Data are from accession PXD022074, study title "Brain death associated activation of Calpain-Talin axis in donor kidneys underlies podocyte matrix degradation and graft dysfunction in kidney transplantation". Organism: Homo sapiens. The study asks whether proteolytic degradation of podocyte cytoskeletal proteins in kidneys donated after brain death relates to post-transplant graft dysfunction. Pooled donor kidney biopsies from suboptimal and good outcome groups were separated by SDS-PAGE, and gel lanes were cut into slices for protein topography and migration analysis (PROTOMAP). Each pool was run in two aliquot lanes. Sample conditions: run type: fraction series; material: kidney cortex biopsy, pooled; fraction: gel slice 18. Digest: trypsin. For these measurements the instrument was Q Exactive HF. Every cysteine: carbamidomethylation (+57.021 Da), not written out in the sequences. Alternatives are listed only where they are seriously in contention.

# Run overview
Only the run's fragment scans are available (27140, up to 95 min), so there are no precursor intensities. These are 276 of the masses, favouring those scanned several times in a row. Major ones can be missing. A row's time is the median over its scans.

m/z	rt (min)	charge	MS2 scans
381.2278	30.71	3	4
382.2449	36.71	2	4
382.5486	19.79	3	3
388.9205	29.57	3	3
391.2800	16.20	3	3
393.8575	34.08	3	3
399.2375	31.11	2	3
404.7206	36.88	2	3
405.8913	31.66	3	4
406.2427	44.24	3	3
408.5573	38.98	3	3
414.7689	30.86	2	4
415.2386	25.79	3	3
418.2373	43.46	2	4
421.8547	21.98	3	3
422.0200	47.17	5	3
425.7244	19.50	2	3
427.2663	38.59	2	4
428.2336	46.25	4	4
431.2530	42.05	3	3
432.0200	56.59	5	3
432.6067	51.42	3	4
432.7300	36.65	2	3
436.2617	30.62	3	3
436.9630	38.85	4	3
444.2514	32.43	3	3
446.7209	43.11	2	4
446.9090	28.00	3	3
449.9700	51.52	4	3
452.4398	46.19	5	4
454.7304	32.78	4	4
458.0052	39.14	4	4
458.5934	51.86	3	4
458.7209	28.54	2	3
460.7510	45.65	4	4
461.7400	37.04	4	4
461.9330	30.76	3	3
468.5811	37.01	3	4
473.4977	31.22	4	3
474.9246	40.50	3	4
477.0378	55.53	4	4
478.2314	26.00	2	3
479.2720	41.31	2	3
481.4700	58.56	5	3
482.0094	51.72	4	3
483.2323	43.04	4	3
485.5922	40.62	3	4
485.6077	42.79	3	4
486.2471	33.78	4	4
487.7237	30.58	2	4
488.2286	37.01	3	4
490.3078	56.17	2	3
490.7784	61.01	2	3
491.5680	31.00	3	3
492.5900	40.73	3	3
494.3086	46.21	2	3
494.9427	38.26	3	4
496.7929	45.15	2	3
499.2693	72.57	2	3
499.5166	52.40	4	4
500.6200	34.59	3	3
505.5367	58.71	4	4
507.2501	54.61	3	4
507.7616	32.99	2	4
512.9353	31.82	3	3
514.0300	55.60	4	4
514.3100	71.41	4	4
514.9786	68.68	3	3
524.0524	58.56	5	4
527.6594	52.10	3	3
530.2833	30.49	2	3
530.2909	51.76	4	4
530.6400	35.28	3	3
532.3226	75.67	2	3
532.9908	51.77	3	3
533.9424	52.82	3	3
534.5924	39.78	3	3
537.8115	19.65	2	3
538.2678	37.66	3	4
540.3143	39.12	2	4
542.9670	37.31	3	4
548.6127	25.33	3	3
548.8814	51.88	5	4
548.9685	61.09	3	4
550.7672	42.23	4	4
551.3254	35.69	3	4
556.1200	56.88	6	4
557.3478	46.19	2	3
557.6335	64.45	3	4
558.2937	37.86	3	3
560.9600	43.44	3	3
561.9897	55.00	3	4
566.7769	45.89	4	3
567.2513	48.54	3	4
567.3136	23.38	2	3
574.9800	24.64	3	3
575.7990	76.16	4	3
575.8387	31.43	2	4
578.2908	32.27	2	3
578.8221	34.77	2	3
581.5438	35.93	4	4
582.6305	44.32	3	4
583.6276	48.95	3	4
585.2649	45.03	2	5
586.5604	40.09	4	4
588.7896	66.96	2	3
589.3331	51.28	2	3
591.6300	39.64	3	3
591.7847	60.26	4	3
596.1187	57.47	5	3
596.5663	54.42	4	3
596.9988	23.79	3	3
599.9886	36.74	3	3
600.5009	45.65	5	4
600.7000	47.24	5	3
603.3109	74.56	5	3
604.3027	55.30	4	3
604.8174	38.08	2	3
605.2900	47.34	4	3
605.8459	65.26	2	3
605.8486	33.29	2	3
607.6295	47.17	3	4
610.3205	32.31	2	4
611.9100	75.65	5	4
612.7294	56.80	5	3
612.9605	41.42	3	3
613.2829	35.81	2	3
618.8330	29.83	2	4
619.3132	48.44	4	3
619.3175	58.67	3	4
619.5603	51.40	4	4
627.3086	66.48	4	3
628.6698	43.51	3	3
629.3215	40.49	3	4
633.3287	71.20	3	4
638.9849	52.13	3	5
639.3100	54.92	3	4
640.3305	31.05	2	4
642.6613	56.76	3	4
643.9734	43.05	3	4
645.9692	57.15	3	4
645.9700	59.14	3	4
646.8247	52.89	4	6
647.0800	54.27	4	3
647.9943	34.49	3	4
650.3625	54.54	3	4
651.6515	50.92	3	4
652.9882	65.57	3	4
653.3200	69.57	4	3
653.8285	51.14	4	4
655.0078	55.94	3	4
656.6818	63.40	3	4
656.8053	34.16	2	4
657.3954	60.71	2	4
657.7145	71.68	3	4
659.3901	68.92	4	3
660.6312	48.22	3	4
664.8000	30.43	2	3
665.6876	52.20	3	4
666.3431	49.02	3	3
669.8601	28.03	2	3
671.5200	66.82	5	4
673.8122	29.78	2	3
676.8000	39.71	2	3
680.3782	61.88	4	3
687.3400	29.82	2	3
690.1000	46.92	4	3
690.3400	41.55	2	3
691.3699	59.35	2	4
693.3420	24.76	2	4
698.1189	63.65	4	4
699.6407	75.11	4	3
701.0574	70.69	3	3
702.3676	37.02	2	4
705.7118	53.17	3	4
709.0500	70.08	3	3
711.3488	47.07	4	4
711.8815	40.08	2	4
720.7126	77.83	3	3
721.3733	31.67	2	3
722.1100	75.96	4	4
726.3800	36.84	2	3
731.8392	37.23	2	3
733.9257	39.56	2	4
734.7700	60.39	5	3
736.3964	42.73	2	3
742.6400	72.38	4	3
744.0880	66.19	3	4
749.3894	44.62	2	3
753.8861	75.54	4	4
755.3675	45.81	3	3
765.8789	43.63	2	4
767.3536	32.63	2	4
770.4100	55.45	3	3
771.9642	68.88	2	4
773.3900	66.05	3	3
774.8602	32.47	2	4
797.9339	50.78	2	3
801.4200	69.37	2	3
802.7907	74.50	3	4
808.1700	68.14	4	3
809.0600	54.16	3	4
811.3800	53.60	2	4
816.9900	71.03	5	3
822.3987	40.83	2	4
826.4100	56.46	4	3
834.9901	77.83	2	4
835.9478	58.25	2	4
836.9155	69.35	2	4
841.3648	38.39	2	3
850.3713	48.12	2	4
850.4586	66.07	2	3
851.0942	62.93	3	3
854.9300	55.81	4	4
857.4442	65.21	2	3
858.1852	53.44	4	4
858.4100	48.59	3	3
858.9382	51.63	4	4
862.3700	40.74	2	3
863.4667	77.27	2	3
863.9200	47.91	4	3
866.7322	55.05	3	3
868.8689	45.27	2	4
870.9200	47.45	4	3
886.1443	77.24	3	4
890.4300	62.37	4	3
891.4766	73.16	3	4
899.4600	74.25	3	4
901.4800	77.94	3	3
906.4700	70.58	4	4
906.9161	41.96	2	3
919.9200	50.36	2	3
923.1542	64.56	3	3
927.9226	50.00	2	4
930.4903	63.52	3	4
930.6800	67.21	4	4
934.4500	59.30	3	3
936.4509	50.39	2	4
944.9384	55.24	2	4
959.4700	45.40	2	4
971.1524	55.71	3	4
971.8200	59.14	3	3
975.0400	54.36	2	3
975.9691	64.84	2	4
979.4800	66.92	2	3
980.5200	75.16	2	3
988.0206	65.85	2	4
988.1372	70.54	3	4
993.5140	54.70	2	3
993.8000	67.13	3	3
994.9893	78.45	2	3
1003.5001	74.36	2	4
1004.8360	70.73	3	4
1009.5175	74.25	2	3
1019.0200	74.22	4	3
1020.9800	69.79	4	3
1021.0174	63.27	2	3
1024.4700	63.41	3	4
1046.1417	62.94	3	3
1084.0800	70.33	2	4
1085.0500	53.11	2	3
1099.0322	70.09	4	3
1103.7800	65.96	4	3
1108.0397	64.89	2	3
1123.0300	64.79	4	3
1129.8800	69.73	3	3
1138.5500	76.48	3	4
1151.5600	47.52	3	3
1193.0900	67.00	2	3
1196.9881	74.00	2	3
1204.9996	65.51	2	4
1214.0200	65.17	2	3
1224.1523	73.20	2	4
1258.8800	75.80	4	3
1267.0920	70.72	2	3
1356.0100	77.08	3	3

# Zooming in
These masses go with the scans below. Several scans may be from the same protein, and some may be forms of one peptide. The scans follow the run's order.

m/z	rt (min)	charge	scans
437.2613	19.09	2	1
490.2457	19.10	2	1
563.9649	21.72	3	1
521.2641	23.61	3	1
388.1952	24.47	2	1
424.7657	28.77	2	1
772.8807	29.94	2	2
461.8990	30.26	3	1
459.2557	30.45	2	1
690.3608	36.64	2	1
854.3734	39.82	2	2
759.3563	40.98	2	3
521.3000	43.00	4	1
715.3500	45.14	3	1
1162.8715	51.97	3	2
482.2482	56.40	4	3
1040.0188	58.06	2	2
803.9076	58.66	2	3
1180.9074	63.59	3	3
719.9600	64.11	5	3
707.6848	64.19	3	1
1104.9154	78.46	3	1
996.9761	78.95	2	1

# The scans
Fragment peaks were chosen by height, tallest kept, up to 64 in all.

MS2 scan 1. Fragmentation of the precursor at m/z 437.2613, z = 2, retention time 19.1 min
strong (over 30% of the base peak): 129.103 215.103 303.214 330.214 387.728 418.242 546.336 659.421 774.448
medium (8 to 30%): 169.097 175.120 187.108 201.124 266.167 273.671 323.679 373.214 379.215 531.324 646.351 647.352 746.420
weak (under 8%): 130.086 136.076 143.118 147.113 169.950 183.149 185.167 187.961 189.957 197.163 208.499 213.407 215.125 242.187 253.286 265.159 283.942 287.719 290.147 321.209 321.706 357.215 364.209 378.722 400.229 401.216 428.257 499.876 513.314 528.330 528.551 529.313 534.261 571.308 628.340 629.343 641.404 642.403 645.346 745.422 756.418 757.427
Rank 1: VDIKDRK - 0.99
Annotation:
330.214 → y(5)^2+
546.336 → y(4)
129.103 → y(1)-H2O
387.728 → y(6)^2+
418.242 → y(3)
659.421 → y(5)
774.448 → y(6)
215.103 → b(2)
303.214 → y(2)
187.108 → a(2)
273.671 → y(4)^2+
379.215 → y(6)-NH3^2+
321.209 → y(5)-H2O^2+
147.113 → y(1)
428.257 → precursor-H2O^2+
265.159 → y(4)-NH3^2+
757.427 → y(6)-NH3
378.722 → y(6)-H2O^2+
529.313 → y(4)-NH3
401.216 → y(3)-NH3
400.229 → y(3)-H2O
242.187 → IK internal
130.086 → y(1)-NH3
571.308 → b(5)
364.209 → b(6)^2+
528.330 → y(4)-H2O
513.314 → IKDR internal
357.215 → DIK internal
641.404 → y(5)-H2O

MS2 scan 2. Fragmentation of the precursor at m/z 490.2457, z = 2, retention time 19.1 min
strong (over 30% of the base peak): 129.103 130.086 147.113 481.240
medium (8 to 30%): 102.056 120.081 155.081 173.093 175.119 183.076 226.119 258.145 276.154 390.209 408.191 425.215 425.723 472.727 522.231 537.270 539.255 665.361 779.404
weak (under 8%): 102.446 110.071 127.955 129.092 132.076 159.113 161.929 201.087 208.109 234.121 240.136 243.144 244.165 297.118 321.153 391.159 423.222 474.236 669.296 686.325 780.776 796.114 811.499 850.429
Rank 1: EANKNFEK - 0.99
Annotation:
129.103 → y(1)-H2O
147.113 → y(1)
130.086 → y(1)-NH3
481.240 → precursor-H2O^2+
102.056 → a(1)
173.093 → a(2)
120.081 → F immonium
537.270 → y(4)
779.404 → y(6)
258.145 → y(2)-H2O
539.255 → b(5)-H2O
665.361 → y(5)
183.076 → b(2)-H2O
276.154 → y(2)
425.723 → y(7)^2+
390.209 → y(6)^2+
425.215 → b(4)-H2O
408.191 → b(7)-H2O^2+
423.222 → y(3)
391.159 → NFE internal
201.087 → b(2)
297.118 → b(3)-H2O
686.325 → b(6)-H2O
243.144 → NK internal
850.429 → y(7)

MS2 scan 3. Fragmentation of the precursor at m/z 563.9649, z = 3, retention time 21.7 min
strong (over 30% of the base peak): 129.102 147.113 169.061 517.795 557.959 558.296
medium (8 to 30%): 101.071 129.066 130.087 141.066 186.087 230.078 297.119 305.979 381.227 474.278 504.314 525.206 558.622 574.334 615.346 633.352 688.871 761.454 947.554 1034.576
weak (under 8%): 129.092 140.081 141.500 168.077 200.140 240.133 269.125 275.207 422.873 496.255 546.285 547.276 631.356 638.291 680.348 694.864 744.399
Rank 1: QGQDNLSSVKETQKK - 0.99
Annotation:
129.102 → y(1)-H2O
517.795 → y(9)^2+
558.296 → precursor-NH3^3+
169.061 → b(2)-NH3
147.113 → y(1)
557.959 → precursor-H2O^3+
186.087 → b(2)
297.119 → b(3)-NH3
101.071 → a(1)
761.454 → y(6)
633.352 → y(5)
504.314 → y(4)
688.871 → y(12)^2+
525.206 → b(5)-H2O
230.078 → DN internal
615.346 → y(5)-H2O
1034.576 → y(9)
130.087 → y(1)-NH3
474.278 → y(8)^2+
381.227 → y(6)^2+
574.334 → y(10)^2+
947.554 → y(8)
275.207 → y(2)
631.356 → y(11)^2+
680.348 → y(12)-NH3^2+
168.077 → b(2)-H2O
744.399 → y(13)-NH3^2+
638.291 → b(6)-H2O

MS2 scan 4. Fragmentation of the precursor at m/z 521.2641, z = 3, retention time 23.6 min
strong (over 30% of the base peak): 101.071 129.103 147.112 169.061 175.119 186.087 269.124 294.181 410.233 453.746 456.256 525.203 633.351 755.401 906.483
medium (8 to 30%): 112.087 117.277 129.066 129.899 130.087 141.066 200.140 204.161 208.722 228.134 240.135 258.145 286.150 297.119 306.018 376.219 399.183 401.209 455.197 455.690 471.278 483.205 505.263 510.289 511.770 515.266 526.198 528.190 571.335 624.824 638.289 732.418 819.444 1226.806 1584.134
Against scan 3, the neutral mass is about 128.10 Da lighter. Recurring here: that scan's b(2) and y(1). Shifted by that mass, divided by the ion's charge: scan 3's y(4) to 376.219 (y(3) here), y(5) to 505.263 (y(4) here), y(6) to 633.351 (y(5) here), y(8) to 819.444 (y(7) here), y(8)^2+ to 410.233 (y(7)^2+ here).
Rank 1: QGQDNLSSVKETQK - 0.99
Annotation:
129.103 → y(1)-H2O
169.061 → b(2)-NH3
525.203 → b(5)-H2O
147.112 → y(1)
453.746 → y(8)^2+
906.483 → y(8)
633.351 → y(5)
186.087 → b(2)
101.071 → a(1)
410.233 → y(7)^2+
297.119 → b(3)-NH3
510.289 → y(9)^2+
819.444 → y(7)
228.134 → NL internal
515.266 → precursor-H2O^3+
130.087 → y(1)-NH3
376.219 → y(3)
286.150 → a(3)
624.824 → y(11)^2+
638.289 → b(6)-H2O
505.263 → y(4)
200.140 → NL-CO internal
258.145 → y(2)-NH3
732.418 → y(6)

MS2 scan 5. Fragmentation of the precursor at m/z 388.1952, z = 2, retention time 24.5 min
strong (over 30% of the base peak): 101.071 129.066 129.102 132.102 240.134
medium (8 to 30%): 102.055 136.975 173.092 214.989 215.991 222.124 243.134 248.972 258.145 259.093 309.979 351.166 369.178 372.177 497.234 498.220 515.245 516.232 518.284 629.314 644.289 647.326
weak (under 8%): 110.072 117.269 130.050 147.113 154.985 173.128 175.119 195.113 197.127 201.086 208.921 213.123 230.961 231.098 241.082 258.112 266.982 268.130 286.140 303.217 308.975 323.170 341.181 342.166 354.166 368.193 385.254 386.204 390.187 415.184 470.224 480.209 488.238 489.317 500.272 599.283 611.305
Rank 1: GAEKEEL - 0.98
Annotation:
101.071 → a(2)
240.134 → EK-H2O internal
129.066 → b(2)
132.102 → y(1)
102.055 → E immonium
369.178 → b(4)-NH3
647.326 → y(5)
258.145 → EK internal
518.284 → y(4)
629.314 → y(5)-H2O
498.220 → b(5)-NH3
243.134 → y(2)-H2O
644.289 → b(6)
497.234 → b(5)-H2O
516.232 → EKEE internal
515.245 → b(5)
259.093 → EE internal
173.092 → AE-CO internal
372.177 → y(3)-H2O
201.086 → AE internal
241.082 → EE-H2O internal
258.112 → b(3)
500.272 → y(4)-H2O
231.098 → EE-CO internal
368.193 → b(4)-H2O
386.204 → b(4)
390.187 → y(3)

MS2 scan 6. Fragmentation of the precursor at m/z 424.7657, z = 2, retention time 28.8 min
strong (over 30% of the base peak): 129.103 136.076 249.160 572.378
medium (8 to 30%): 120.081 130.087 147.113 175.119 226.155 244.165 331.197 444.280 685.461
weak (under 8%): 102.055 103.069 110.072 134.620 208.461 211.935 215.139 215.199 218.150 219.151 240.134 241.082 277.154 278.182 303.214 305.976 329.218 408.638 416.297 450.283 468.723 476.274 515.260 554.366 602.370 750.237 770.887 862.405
Rank 1: YLKLSPK - 0.99
Annotation:
136.076 → Y immonium
129.103 → y(1)-H2O
249.160 → a(2)
572.378 → y(5)
244.165 → y(2)
685.461 → y(6)
331.197 → y(3)
147.113 → y(1)
226.155 → y(2)-H2O
130.087 → y(1)-NH3
444.280 → y(4)
329.218 → KLS internal
277.154 → b(2)
278.182 → y(5)-NH3^2+
554.366 → y(5)-H2O

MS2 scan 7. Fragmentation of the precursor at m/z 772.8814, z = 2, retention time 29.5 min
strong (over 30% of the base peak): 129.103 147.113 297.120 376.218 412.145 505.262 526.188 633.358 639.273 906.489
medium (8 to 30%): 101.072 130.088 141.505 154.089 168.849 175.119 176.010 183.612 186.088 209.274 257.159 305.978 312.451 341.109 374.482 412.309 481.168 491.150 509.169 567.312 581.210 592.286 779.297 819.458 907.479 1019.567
Against scan 4, the neutral mass is about 17.02 Da lighter. Shared peaks include that scan's y(1), y(3), y(4), y(5), y(7) and y(8).
Rank 1: [Gln->pyro-Glu]-QGQDNLSSVKETQK - 0.99
Annotation:
906.489 → y(8)
639.273 → b(6)
297.120 → b(3)
412.145 → b(4)
526.188 → b(5)
129.103 → y(1)-H2O
633.358 → y(5)
376.218 → y(3)
505.262 → y(4)
147.113 → y(1)
819.458 → y(7)
1019.567 → y(9)
186.088 → GQ internal
567.312 → y(10)^2+
101.072 → Q immonium
257.159 → y(2)-H2O
130.088 → y(1)-NH3

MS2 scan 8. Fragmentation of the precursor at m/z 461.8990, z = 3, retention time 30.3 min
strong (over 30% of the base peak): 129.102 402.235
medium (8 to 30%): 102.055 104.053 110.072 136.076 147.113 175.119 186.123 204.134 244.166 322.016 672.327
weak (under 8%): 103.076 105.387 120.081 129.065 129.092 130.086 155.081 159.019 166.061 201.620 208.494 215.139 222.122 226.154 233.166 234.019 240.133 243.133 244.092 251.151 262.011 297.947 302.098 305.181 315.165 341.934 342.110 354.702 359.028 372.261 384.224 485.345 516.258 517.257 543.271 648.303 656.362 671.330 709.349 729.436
Rank 1: LEKTTYMDPTGK - 0.99
Annotation:
129.102 → y(1)-H2O
402.235 → y(4)
136.076 → Y immonium
204.134 → y(2)
147.113 → y(1)
102.055 → E immonium
186.123 → y(2)-H2O
104.053 → M immonium
130.086 → y(1)-NH3
517.257 → y(5)
305.181 → y(3)
215.139 → a(2)
648.303 → y(6)
201.620 → y(4)^2+
384.224 → y(4)-H2O
243.133 → b(2)

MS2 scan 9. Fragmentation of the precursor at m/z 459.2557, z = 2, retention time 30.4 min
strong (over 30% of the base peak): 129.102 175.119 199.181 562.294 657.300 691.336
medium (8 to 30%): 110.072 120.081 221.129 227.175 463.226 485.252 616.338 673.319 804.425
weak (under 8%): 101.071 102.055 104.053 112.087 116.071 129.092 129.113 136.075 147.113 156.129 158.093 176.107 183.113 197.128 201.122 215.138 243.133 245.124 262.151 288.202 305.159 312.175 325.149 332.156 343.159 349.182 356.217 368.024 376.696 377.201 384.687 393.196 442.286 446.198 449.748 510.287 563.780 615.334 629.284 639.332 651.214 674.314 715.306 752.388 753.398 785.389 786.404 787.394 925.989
Rank 1: LLEVNSSR - 0.99
Annotation:
691.336 → y(6)
199.181 → a(2)
562.294 → y(5)
175.119 → y(1)
227.175 → b(2)
463.226 → y(4)
804.425 → y(7)
446.198 → y(4)-NH3
349.182 → y(3)
158.093 → y(1)-NH3
674.314 → y(6)-NH3
243.133 → LE internal
215.138 → LE-CO internal
262.151 → y(2)
325.149 → EVN-H2O internal
102.055 → E immonium
356.217 → b(3)
786.404 → y(7)-H2O
332.156 → y(3)-NH3
343.159 → EVN internal
129.113 → R immonium
639.332 → b(6)-NH3
787.394 → y(7)-NH3
245.124 → y(2)-NH3
112.087 → R-NH3 immonium

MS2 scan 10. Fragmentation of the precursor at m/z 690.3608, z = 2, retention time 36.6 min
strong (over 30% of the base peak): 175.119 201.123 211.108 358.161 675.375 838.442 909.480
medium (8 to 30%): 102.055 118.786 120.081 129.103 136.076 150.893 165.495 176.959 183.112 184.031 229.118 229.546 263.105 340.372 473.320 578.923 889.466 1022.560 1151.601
Rank 1: EVEIAYSDVAKR - 0.99
Annotation:
909.480 → y(8)
838.442 → y(7)
201.123 → a(2)
675.375 → y(6)
358.161 → b(3)
175.119 → y(1)
211.108 → b(2)-H2O
1022.560 → y(9)
1151.601 → y(10)
229.118 → b(2)
473.320 → y(4)
136.076 → Y immonium
102.055 → a(1)

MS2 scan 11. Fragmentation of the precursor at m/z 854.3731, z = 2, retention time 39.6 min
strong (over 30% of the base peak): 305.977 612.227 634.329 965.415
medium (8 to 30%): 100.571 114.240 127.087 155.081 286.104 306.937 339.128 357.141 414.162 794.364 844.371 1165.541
Rank 1: [Delta:H(2)C(2)]-AGSDGESIGNCPFSQR - 0.40
Annotation:
965.415 → y(8)
634.329 → y(5)
612.227 → b(7)-H2O
1165.541 → y(10)
414.162 → b(5)
794.364 → y(6)
357.141 → b(4)
155.081 → b(2)
339.128 → b(4)-H2O
127.087 → a(2)

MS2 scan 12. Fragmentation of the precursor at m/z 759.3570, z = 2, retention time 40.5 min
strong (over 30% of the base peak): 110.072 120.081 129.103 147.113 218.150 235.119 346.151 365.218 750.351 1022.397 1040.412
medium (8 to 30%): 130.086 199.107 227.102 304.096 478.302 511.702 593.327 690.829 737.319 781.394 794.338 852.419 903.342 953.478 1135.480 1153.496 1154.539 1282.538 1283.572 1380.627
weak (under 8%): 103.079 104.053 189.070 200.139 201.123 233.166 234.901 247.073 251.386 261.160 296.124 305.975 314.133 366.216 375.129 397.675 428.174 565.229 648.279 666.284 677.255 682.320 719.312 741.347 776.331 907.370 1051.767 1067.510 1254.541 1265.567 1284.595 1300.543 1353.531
Rank 1: HPESNTAGMDIFAK - 0.99
Annotation:
235.119 → b(2)
110.072 → H immonium
750.351 → precursor-H2O^2+
218.150 → y(2)
120.081 → F immonium
346.151 → b(3)-H2O
365.218 → y(3)
147.113 → y(1)
1022.397 → b(10)-H2O
1040.412 → b(10)
129.103 → y(1)-H2O
478.302 → y(4)
1154.539 → y(11)
130.086 → y(1)-NH3
1135.480 → b(11)-H2O
227.102 → PE internal
781.394 → y(7)
690.829 → y(13)^2+
1153.496 → b(11)
1283.572 → y(12)
199.107 → PE-CO internal
794.338 → b(8)
852.419 → y(8)
1380.627 → y(13)
511.702 → b(10)-H2O^2+
304.096 → GMD internal
737.319 → b(7)
593.327 → y(5)
953.478 → y(9)
1282.538 → b(12)-H2O
428.174 → PESN internal
104.053 → M immonium
200.139 → y(2)-H2O
776.331 → b(8)-H2O
648.279 → b(6)-H2O
201.123 → y(2)-NH3
1300.543 → b(12)
261.160 → IF internal
314.133 → PES internal
565.229 → b(5)
719.312 → b(7)-H2O
666.284 → b(6)
397.675 → b(8)^2+
1067.510 → y(10)
247.073 → MD internal
682.320 → y(13)-NH3^2+
296.124 → PES-H2O internal
233.166 → IF-CO internal
907.370 → b(9)-H2O
189.070 → GM internal
1265.567 → y(12)-H2O

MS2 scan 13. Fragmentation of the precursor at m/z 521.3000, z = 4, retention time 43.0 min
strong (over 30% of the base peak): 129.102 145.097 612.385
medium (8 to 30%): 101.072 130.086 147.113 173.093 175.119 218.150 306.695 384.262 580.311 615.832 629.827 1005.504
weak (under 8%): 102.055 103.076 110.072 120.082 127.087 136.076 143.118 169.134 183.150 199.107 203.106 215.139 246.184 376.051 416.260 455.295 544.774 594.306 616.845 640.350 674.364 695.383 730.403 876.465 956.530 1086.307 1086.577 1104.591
Rank 1: TTRKEQTADGVAVIPVLQR - 0.90
Annotation:
612.385 → y(5)
306.695 → y(5)^2+
175.119 → y(1)
101.072 → Q immonium
629.827 → b(12)^2+
416.260 → y(3)
544.774 → b(10)^2+
102.055 → E immonium
594.306 → b(11)^2+
203.106 → b(2)

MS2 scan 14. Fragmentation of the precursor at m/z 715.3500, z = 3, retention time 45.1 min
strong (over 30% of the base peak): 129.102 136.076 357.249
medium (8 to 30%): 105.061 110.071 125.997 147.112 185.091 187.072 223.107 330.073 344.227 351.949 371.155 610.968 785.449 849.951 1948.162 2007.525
Rank 1: no peptide assigned

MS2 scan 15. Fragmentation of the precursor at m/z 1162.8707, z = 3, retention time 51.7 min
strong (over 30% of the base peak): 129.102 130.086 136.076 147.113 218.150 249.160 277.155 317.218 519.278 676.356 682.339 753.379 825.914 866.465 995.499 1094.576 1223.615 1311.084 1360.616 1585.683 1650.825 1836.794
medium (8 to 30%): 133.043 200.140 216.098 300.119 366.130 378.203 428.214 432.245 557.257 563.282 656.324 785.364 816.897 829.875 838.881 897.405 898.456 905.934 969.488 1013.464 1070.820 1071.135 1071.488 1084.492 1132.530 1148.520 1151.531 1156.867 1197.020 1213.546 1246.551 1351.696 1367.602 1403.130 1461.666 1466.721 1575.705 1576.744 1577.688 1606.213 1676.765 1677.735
Rank 1: YLTNAYSRDEFTNTCPSDKEVEIAYSDVAK - 0.99
Annotation:
136.076 → Y immonium
218.150 → y(2)
249.160 → a(2)
129.102 → y(1)-H2O
147.113 → y(1)
1650.825 → y(15)
825.914 → y(15)^2+
753.379 → y(7)
317.218 → y(3)
519.278 → y(5)
676.356 → y(12)^2+
277.155 → b(2)
1094.576 → y(10)
995.499 → y(9)
130.086 → y(1)-NH3
1836.794 → b(15)
1223.615 → y(11)
866.465 → y(8)
682.339 → y(6)
1585.683 → b(27)^2+
1311.084 → b(22)^2+
1360.616 → b(11)
1197.020 → b(20)^2+
428.214 → PSDK internal
1084.492 → b(9)
1213.546 → b(10)
1156.867 → precursor-H2O^3+
432.245 → y(4)
969.488 → b(8)
1461.666 → b(12)
838.881 → b(14)^2+
1676.765 → b(14)
216.098 → TN internal
1575.705 → b(13)
1246.551 → b(21)^2+
133.043 → C(cam) immonium
905.934 → y(16)^2+
829.875 → b(14)-H2O^2+
1070.820 → y(28)^3+
200.140 → y(2)-H2O
563.282 → b(5)
300.119 → PSD internal
1351.696 → y(12)
557.257 → PSDKE internal
656.324 → PSDKEV internal
1403.130 → b(24)^2+
1367.602 → b(23)^2+
378.203 → b(3)
1013.464 → y(18)^2+
897.405 → y(16)-NH3^2+
366.130 → YSD internal
816.897 → y(15)-H2O^2+
1466.721 → y(13)

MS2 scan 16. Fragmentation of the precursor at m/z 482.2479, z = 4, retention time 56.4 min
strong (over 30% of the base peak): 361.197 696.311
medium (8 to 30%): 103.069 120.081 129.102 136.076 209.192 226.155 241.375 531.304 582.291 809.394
Rank 1: YRNFDIPKEMTGIWR - 0.90
Annotation:
696.311 → b(5)
361.197 → y(2)
531.304 → y(4)
809.394 → b(6)
136.076 → Y immonium
226.155 → PK internal
582.291 → b(9)^2+
120.081 → F immonium

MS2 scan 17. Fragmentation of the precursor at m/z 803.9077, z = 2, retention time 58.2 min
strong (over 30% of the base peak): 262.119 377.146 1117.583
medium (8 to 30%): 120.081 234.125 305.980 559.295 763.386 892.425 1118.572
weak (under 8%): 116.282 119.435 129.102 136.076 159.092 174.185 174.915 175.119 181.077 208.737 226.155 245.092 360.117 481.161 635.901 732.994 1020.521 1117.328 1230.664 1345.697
Rank 1: NFDIPKEMTGIWR - 0.99
Annotation:
1117.583 → y(9)
262.119 → b(2)
377.146 → b(3)
559.295 → y(9)^2+
120.081 → F immonium
892.425 → y(7)
763.386 → y(6)
234.125 → a(2)
1020.521 → y(8)
245.092 → b(2)-NH3
360.117 → b(3)-NH3
1345.697 → y(11)
1230.664 → y(10)
159.092 → W immonium
175.119 → y(1)
226.155 → PK internal

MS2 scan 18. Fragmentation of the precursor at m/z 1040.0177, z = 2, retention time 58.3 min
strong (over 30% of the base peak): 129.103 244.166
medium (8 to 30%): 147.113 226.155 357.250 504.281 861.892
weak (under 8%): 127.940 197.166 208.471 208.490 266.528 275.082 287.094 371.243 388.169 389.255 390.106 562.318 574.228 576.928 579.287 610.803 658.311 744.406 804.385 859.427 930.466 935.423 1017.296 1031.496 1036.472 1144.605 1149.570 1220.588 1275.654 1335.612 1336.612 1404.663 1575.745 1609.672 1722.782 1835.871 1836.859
Rank 1: KFLDGNEMTLADCNLLPK - 0.99
Annotation:
244.166 → y(2)
129.103 → y(1)-H2O
226.155 → y(2)-H2O
147.113 → y(1)
504.281 → b(4)
357.250 → y(3)
861.892 → b(15)^2+
935.423 → b(8)
1149.570 → b(10)
1036.472 → b(9)
859.427 → y(7)
744.406 → y(6)
1836.859 → b(16) isotope
930.466 → y(8)
1336.612 → b(12) isotope
1335.612 → b(12)
804.385 → b(7)
1404.663 → y(12)
389.255 → b(3)
1722.782 → b(15)
1575.745 → y(14)
1220.588 → b(11)
1144.605 → y(10)
275.082 → CN internal
371.243 → b(3)-H2O
1031.496 → precursor-NH3^2+
1609.672 → b(14)
1275.654 → y(11)
1835.871 → b(16)
610.803 → b(11)^2+
658.311 → b(6)-NH3
390.106 → DCN internal

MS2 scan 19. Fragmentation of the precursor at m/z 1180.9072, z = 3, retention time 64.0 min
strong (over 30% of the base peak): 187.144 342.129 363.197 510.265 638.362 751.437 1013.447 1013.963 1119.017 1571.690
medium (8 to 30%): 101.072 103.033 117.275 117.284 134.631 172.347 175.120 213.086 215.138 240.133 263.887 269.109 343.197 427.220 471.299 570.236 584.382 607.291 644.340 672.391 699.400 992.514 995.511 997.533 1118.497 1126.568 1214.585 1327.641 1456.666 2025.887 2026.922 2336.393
Rank 1: TLQKLDEYLNSPLPDEIDENSMEDIKFSTR - 0.99
Annotation:
638.362 → y(5)
187.144 → a(2)
1013.447 → y(17)^2+
751.437 → y(6)
510.265 → y(4)
1571.690 → y(13)
342.129 → PDE internal
363.197 → y(3)
570.236 → PDEID internal
1456.666 → y(12)
995.511 → y(8)
1327.641 → y(11)
699.400 → b(6)
215.138 → b(2)
101.072 → Q immonium
584.382 → b(5)
343.197 → b(3)
175.120 → y(1)
1126.568 → y(9)
213.086 → PD internal
2025.887 → y(17)
607.291 → y(10)^2+
471.299 → b(4)
644.340 → b(11)-H2O^2+

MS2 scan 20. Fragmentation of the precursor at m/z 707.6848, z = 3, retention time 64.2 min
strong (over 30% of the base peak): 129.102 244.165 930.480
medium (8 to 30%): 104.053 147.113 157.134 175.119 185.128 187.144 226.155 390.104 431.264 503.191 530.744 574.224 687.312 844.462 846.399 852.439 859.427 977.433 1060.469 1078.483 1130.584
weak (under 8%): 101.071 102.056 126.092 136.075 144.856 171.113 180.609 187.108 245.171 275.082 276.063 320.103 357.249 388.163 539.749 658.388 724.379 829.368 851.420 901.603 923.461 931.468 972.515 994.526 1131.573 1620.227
Compared with scan 18, the neutral mass is about 42.01 Da heavier. The peaks in common include scan 18's y(1), y(2), y(3), y(7) and y(8). Shifted by that mass: that scan's b(3) to 431.264, b(7) to 846.399, b(8) to 977.433, b(9) to 1078.483.
Rank 1: [Acetyl]-KFLDGNEMTLADCNLLPK - 0.60
Annotation:
244.165 → y(2)
129.102 → y(1)-H2O
930.480 → y(8)
1060.469 → b(9)-H2O
859.427 → y(7)
503.191 → DCNL internal
846.399 → b(7)
977.433 → b(8)
185.128 → LA internal
147.113 → y(1)
104.053 → M immonium
530.744 → b(9)-H2O^2+
1078.483 → b(9)
157.134 → LA-CO internal
431.264 → b(3)
226.155 → y(2)-H2O
102.056 → E immonium
275.082 → CN internal
171.113 → b(1)
388.163 → CNL internal
829.368 → b(7)-NH3
357.249 → y(3)
539.749 → b(9)^2+
276.063 → DC internal

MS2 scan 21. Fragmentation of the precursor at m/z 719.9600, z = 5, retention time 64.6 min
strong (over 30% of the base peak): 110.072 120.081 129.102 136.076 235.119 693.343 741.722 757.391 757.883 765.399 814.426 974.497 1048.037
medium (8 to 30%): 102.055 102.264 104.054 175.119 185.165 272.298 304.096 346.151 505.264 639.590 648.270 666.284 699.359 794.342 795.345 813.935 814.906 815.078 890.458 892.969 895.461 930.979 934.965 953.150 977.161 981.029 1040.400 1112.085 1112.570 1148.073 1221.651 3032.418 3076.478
Rank 1: HPESNTAGMDIFAKFSAYIKNSRPEANEALER at M+2 - 0.99
Annotation:
814.426 → y(21)^3+
974.497 → y(17)^2+
757.391 → y(13)^2+
1048.037 → y(18)^2+
693.343 → y(12)^2+
120.081 → F immonium
741.722 → y(19)^3+
110.072 → H immonium
235.119 → b(2)
765.399 → y(20)^3+
136.076 → Y immonium
1112.085 → y(19)^2+
304.096 → GMD internal
795.345 → b(8) isotope
1040.400 → b(10)
953.150 → y(25)^3+
175.119 → y(1)
794.342 → b(8)
813.935 → y(14)^2+
648.270 → b(6)-H2O
930.979 → y(16)^2+
666.284 → b(6)
505.264 → y(13)^3+
895.461 → y(15)^2+
104.054 → M immonium
346.151 → b(3)-H2O
890.458 → y(23)^3+
102.055 → E immonium

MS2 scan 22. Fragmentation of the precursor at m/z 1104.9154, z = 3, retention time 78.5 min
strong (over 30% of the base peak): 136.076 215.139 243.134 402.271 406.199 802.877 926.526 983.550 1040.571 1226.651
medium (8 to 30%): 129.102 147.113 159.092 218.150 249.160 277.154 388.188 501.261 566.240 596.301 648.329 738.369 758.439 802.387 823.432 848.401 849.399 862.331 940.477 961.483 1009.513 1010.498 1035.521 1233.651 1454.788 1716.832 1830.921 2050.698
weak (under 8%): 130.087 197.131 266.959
Rank 1: ELYLEEALQNERDLLGTVWGGPANLEAIAK - 0.90
Annotation:
1040.571 → y(11)
1226.651 → y(12)
243.134 → b(2)
136.076 → Y immonium
406.199 → b(3)
983.550 → y(10)
926.526 → y(9)
215.139 → a(2)
402.271 → y(4)
159.092 → W immonium
218.150 → y(2)
388.188 → b(3)-H2O
802.387 → b(13)^2+
848.401 → b(7)
648.329 → b(5)
961.483 → b(8)
129.102 → y(1)-H2O
147.113 → y(1)
596.301 → PANLEA internal
758.439 → y(7)
1035.521 → b(18)-NH3^2+
1716.832 → b(14)
249.160 → LY-CO internal
277.154 → LY internal
130.087 → y(1)-NH3

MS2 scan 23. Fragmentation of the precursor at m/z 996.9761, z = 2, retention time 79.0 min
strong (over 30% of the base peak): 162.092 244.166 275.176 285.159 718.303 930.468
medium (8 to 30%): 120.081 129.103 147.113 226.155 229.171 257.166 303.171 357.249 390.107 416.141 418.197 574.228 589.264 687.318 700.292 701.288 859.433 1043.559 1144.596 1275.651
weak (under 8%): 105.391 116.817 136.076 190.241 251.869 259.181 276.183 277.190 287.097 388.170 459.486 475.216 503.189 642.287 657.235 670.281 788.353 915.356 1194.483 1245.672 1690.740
Compared with scan 18, this peptide measures about 86.08 Da lighter. The peaks in common include scan 18's y(1), y(2), y(3), y(7), y(8), y(10) and y(11). Shifted by that mass: that scan's b(3) to 303.171 (b(2) here), b(4) to 418.197 (b(3) here), b(7) to 718.303 (b(6) here).
Rank 1: [Acetyl]-FLDGNEMTLADCNLLPK - 0.85
Annotation:
244.166 → y(2)
162.092 → a(1)
275.176 → a(2)
718.303 → b(6)
285.159 → b(2)-H2O
930.468 → y(8)
120.081 → F immonium
418.197 → b(3)
357.249 → y(3)
147.113 → y(1)
1144.596 → y(10)
129.103 → y(1)-H2O
859.433 → y(7)
1043.559 → y(9)
1275.651 → y(11)
226.155 → y(2)-H2O
303.171 → b(2)
589.264 → b(5)
416.141 → DGNE internal
390.107 → DCN internal
700.292 → b(6)-H2O
503.189 → DCNL internal
475.216 → b(4)
287.097 → DGN internal

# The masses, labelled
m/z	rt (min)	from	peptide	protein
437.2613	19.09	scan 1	VDIKDRK	RAN
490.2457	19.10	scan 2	EANKNFEK	CLIC2
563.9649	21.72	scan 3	QGQDNLSSVKETQKK	ERP29
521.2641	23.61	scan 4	QGQDNLSSVKETQK	ERP29
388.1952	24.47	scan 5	GAEKEEL	ERP29
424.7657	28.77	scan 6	YLKLSPK	CLIC4
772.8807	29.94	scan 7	[Gln->pyro-Glu]-QGQDNLSSVKETQK	ERP29
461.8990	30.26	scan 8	LEKTTYMDPTGK	NUDT5
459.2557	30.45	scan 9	LLEVNSSR	THTPA
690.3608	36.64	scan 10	EVEIAYSDVAKR	CLIC4
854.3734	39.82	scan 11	[Delta:H(2)C(2)]-AGSDGESIGNCPFSQR (only a guess)	CLIC4, if the peptide is right
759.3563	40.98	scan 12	HPESNTAGMDIFAK	CLIC4
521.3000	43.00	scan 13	TTRKEQTADGVAVIPVLQR	NUDT5
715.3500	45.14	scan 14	unknown	-
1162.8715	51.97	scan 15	YLTNAYSRDEFTNTCPSDKEVEIAYSDVAK	CLIC4
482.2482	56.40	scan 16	YRNFDIPKEMTGIWR	CLIC4
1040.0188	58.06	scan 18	KFLDGNEMTLADCNLLPK	CLIC4
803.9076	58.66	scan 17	NFDIPKEMTGIWR	CLIC4
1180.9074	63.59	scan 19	TLQKLDEYLNSPLPDEIDENSMEDIKFSTR	CLIC4
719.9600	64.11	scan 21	HPESNTAGMDIFAKFSAYIKNSRPEANEALER at M+2	CLIC4
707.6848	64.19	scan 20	[Acetyl]-KFLDGNEMTLADCNLLPK (uncertain)	CLIC4, if the peptide is right
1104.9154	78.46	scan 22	ELYLEEALQNERDLLGTVWGGPANLEAIAK	ECHDC1
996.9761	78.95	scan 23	[Acetyl]-FLDGNEMTLADCNLLPK	CLIC4

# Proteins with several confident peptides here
- Scans 3, 4, 5 and 7: 3 peptides of Endoplasmic reticulum resident protein 29 (ERP29, P30040). These scans cover residues 183-197 and 255-261 of its 261 residues.
- Scans 6, 10, 12, 15, 16, 17, 18, 19, 21 and 23: 10 peptides of Chloride intracellular channel protein 4 (CLIC4, Q9Y696). These scans cover residues 104-142, 147-194 and 205-250 of its 253 residues. Scans 11 and 20 may belong here too.
- Scans 8 and 13: 2 peptides of ADP-sugar pyrophosphatase (NUDT5, Q9UKK9). These scans cover residues 31-42 and 52-70 of its 219 residues.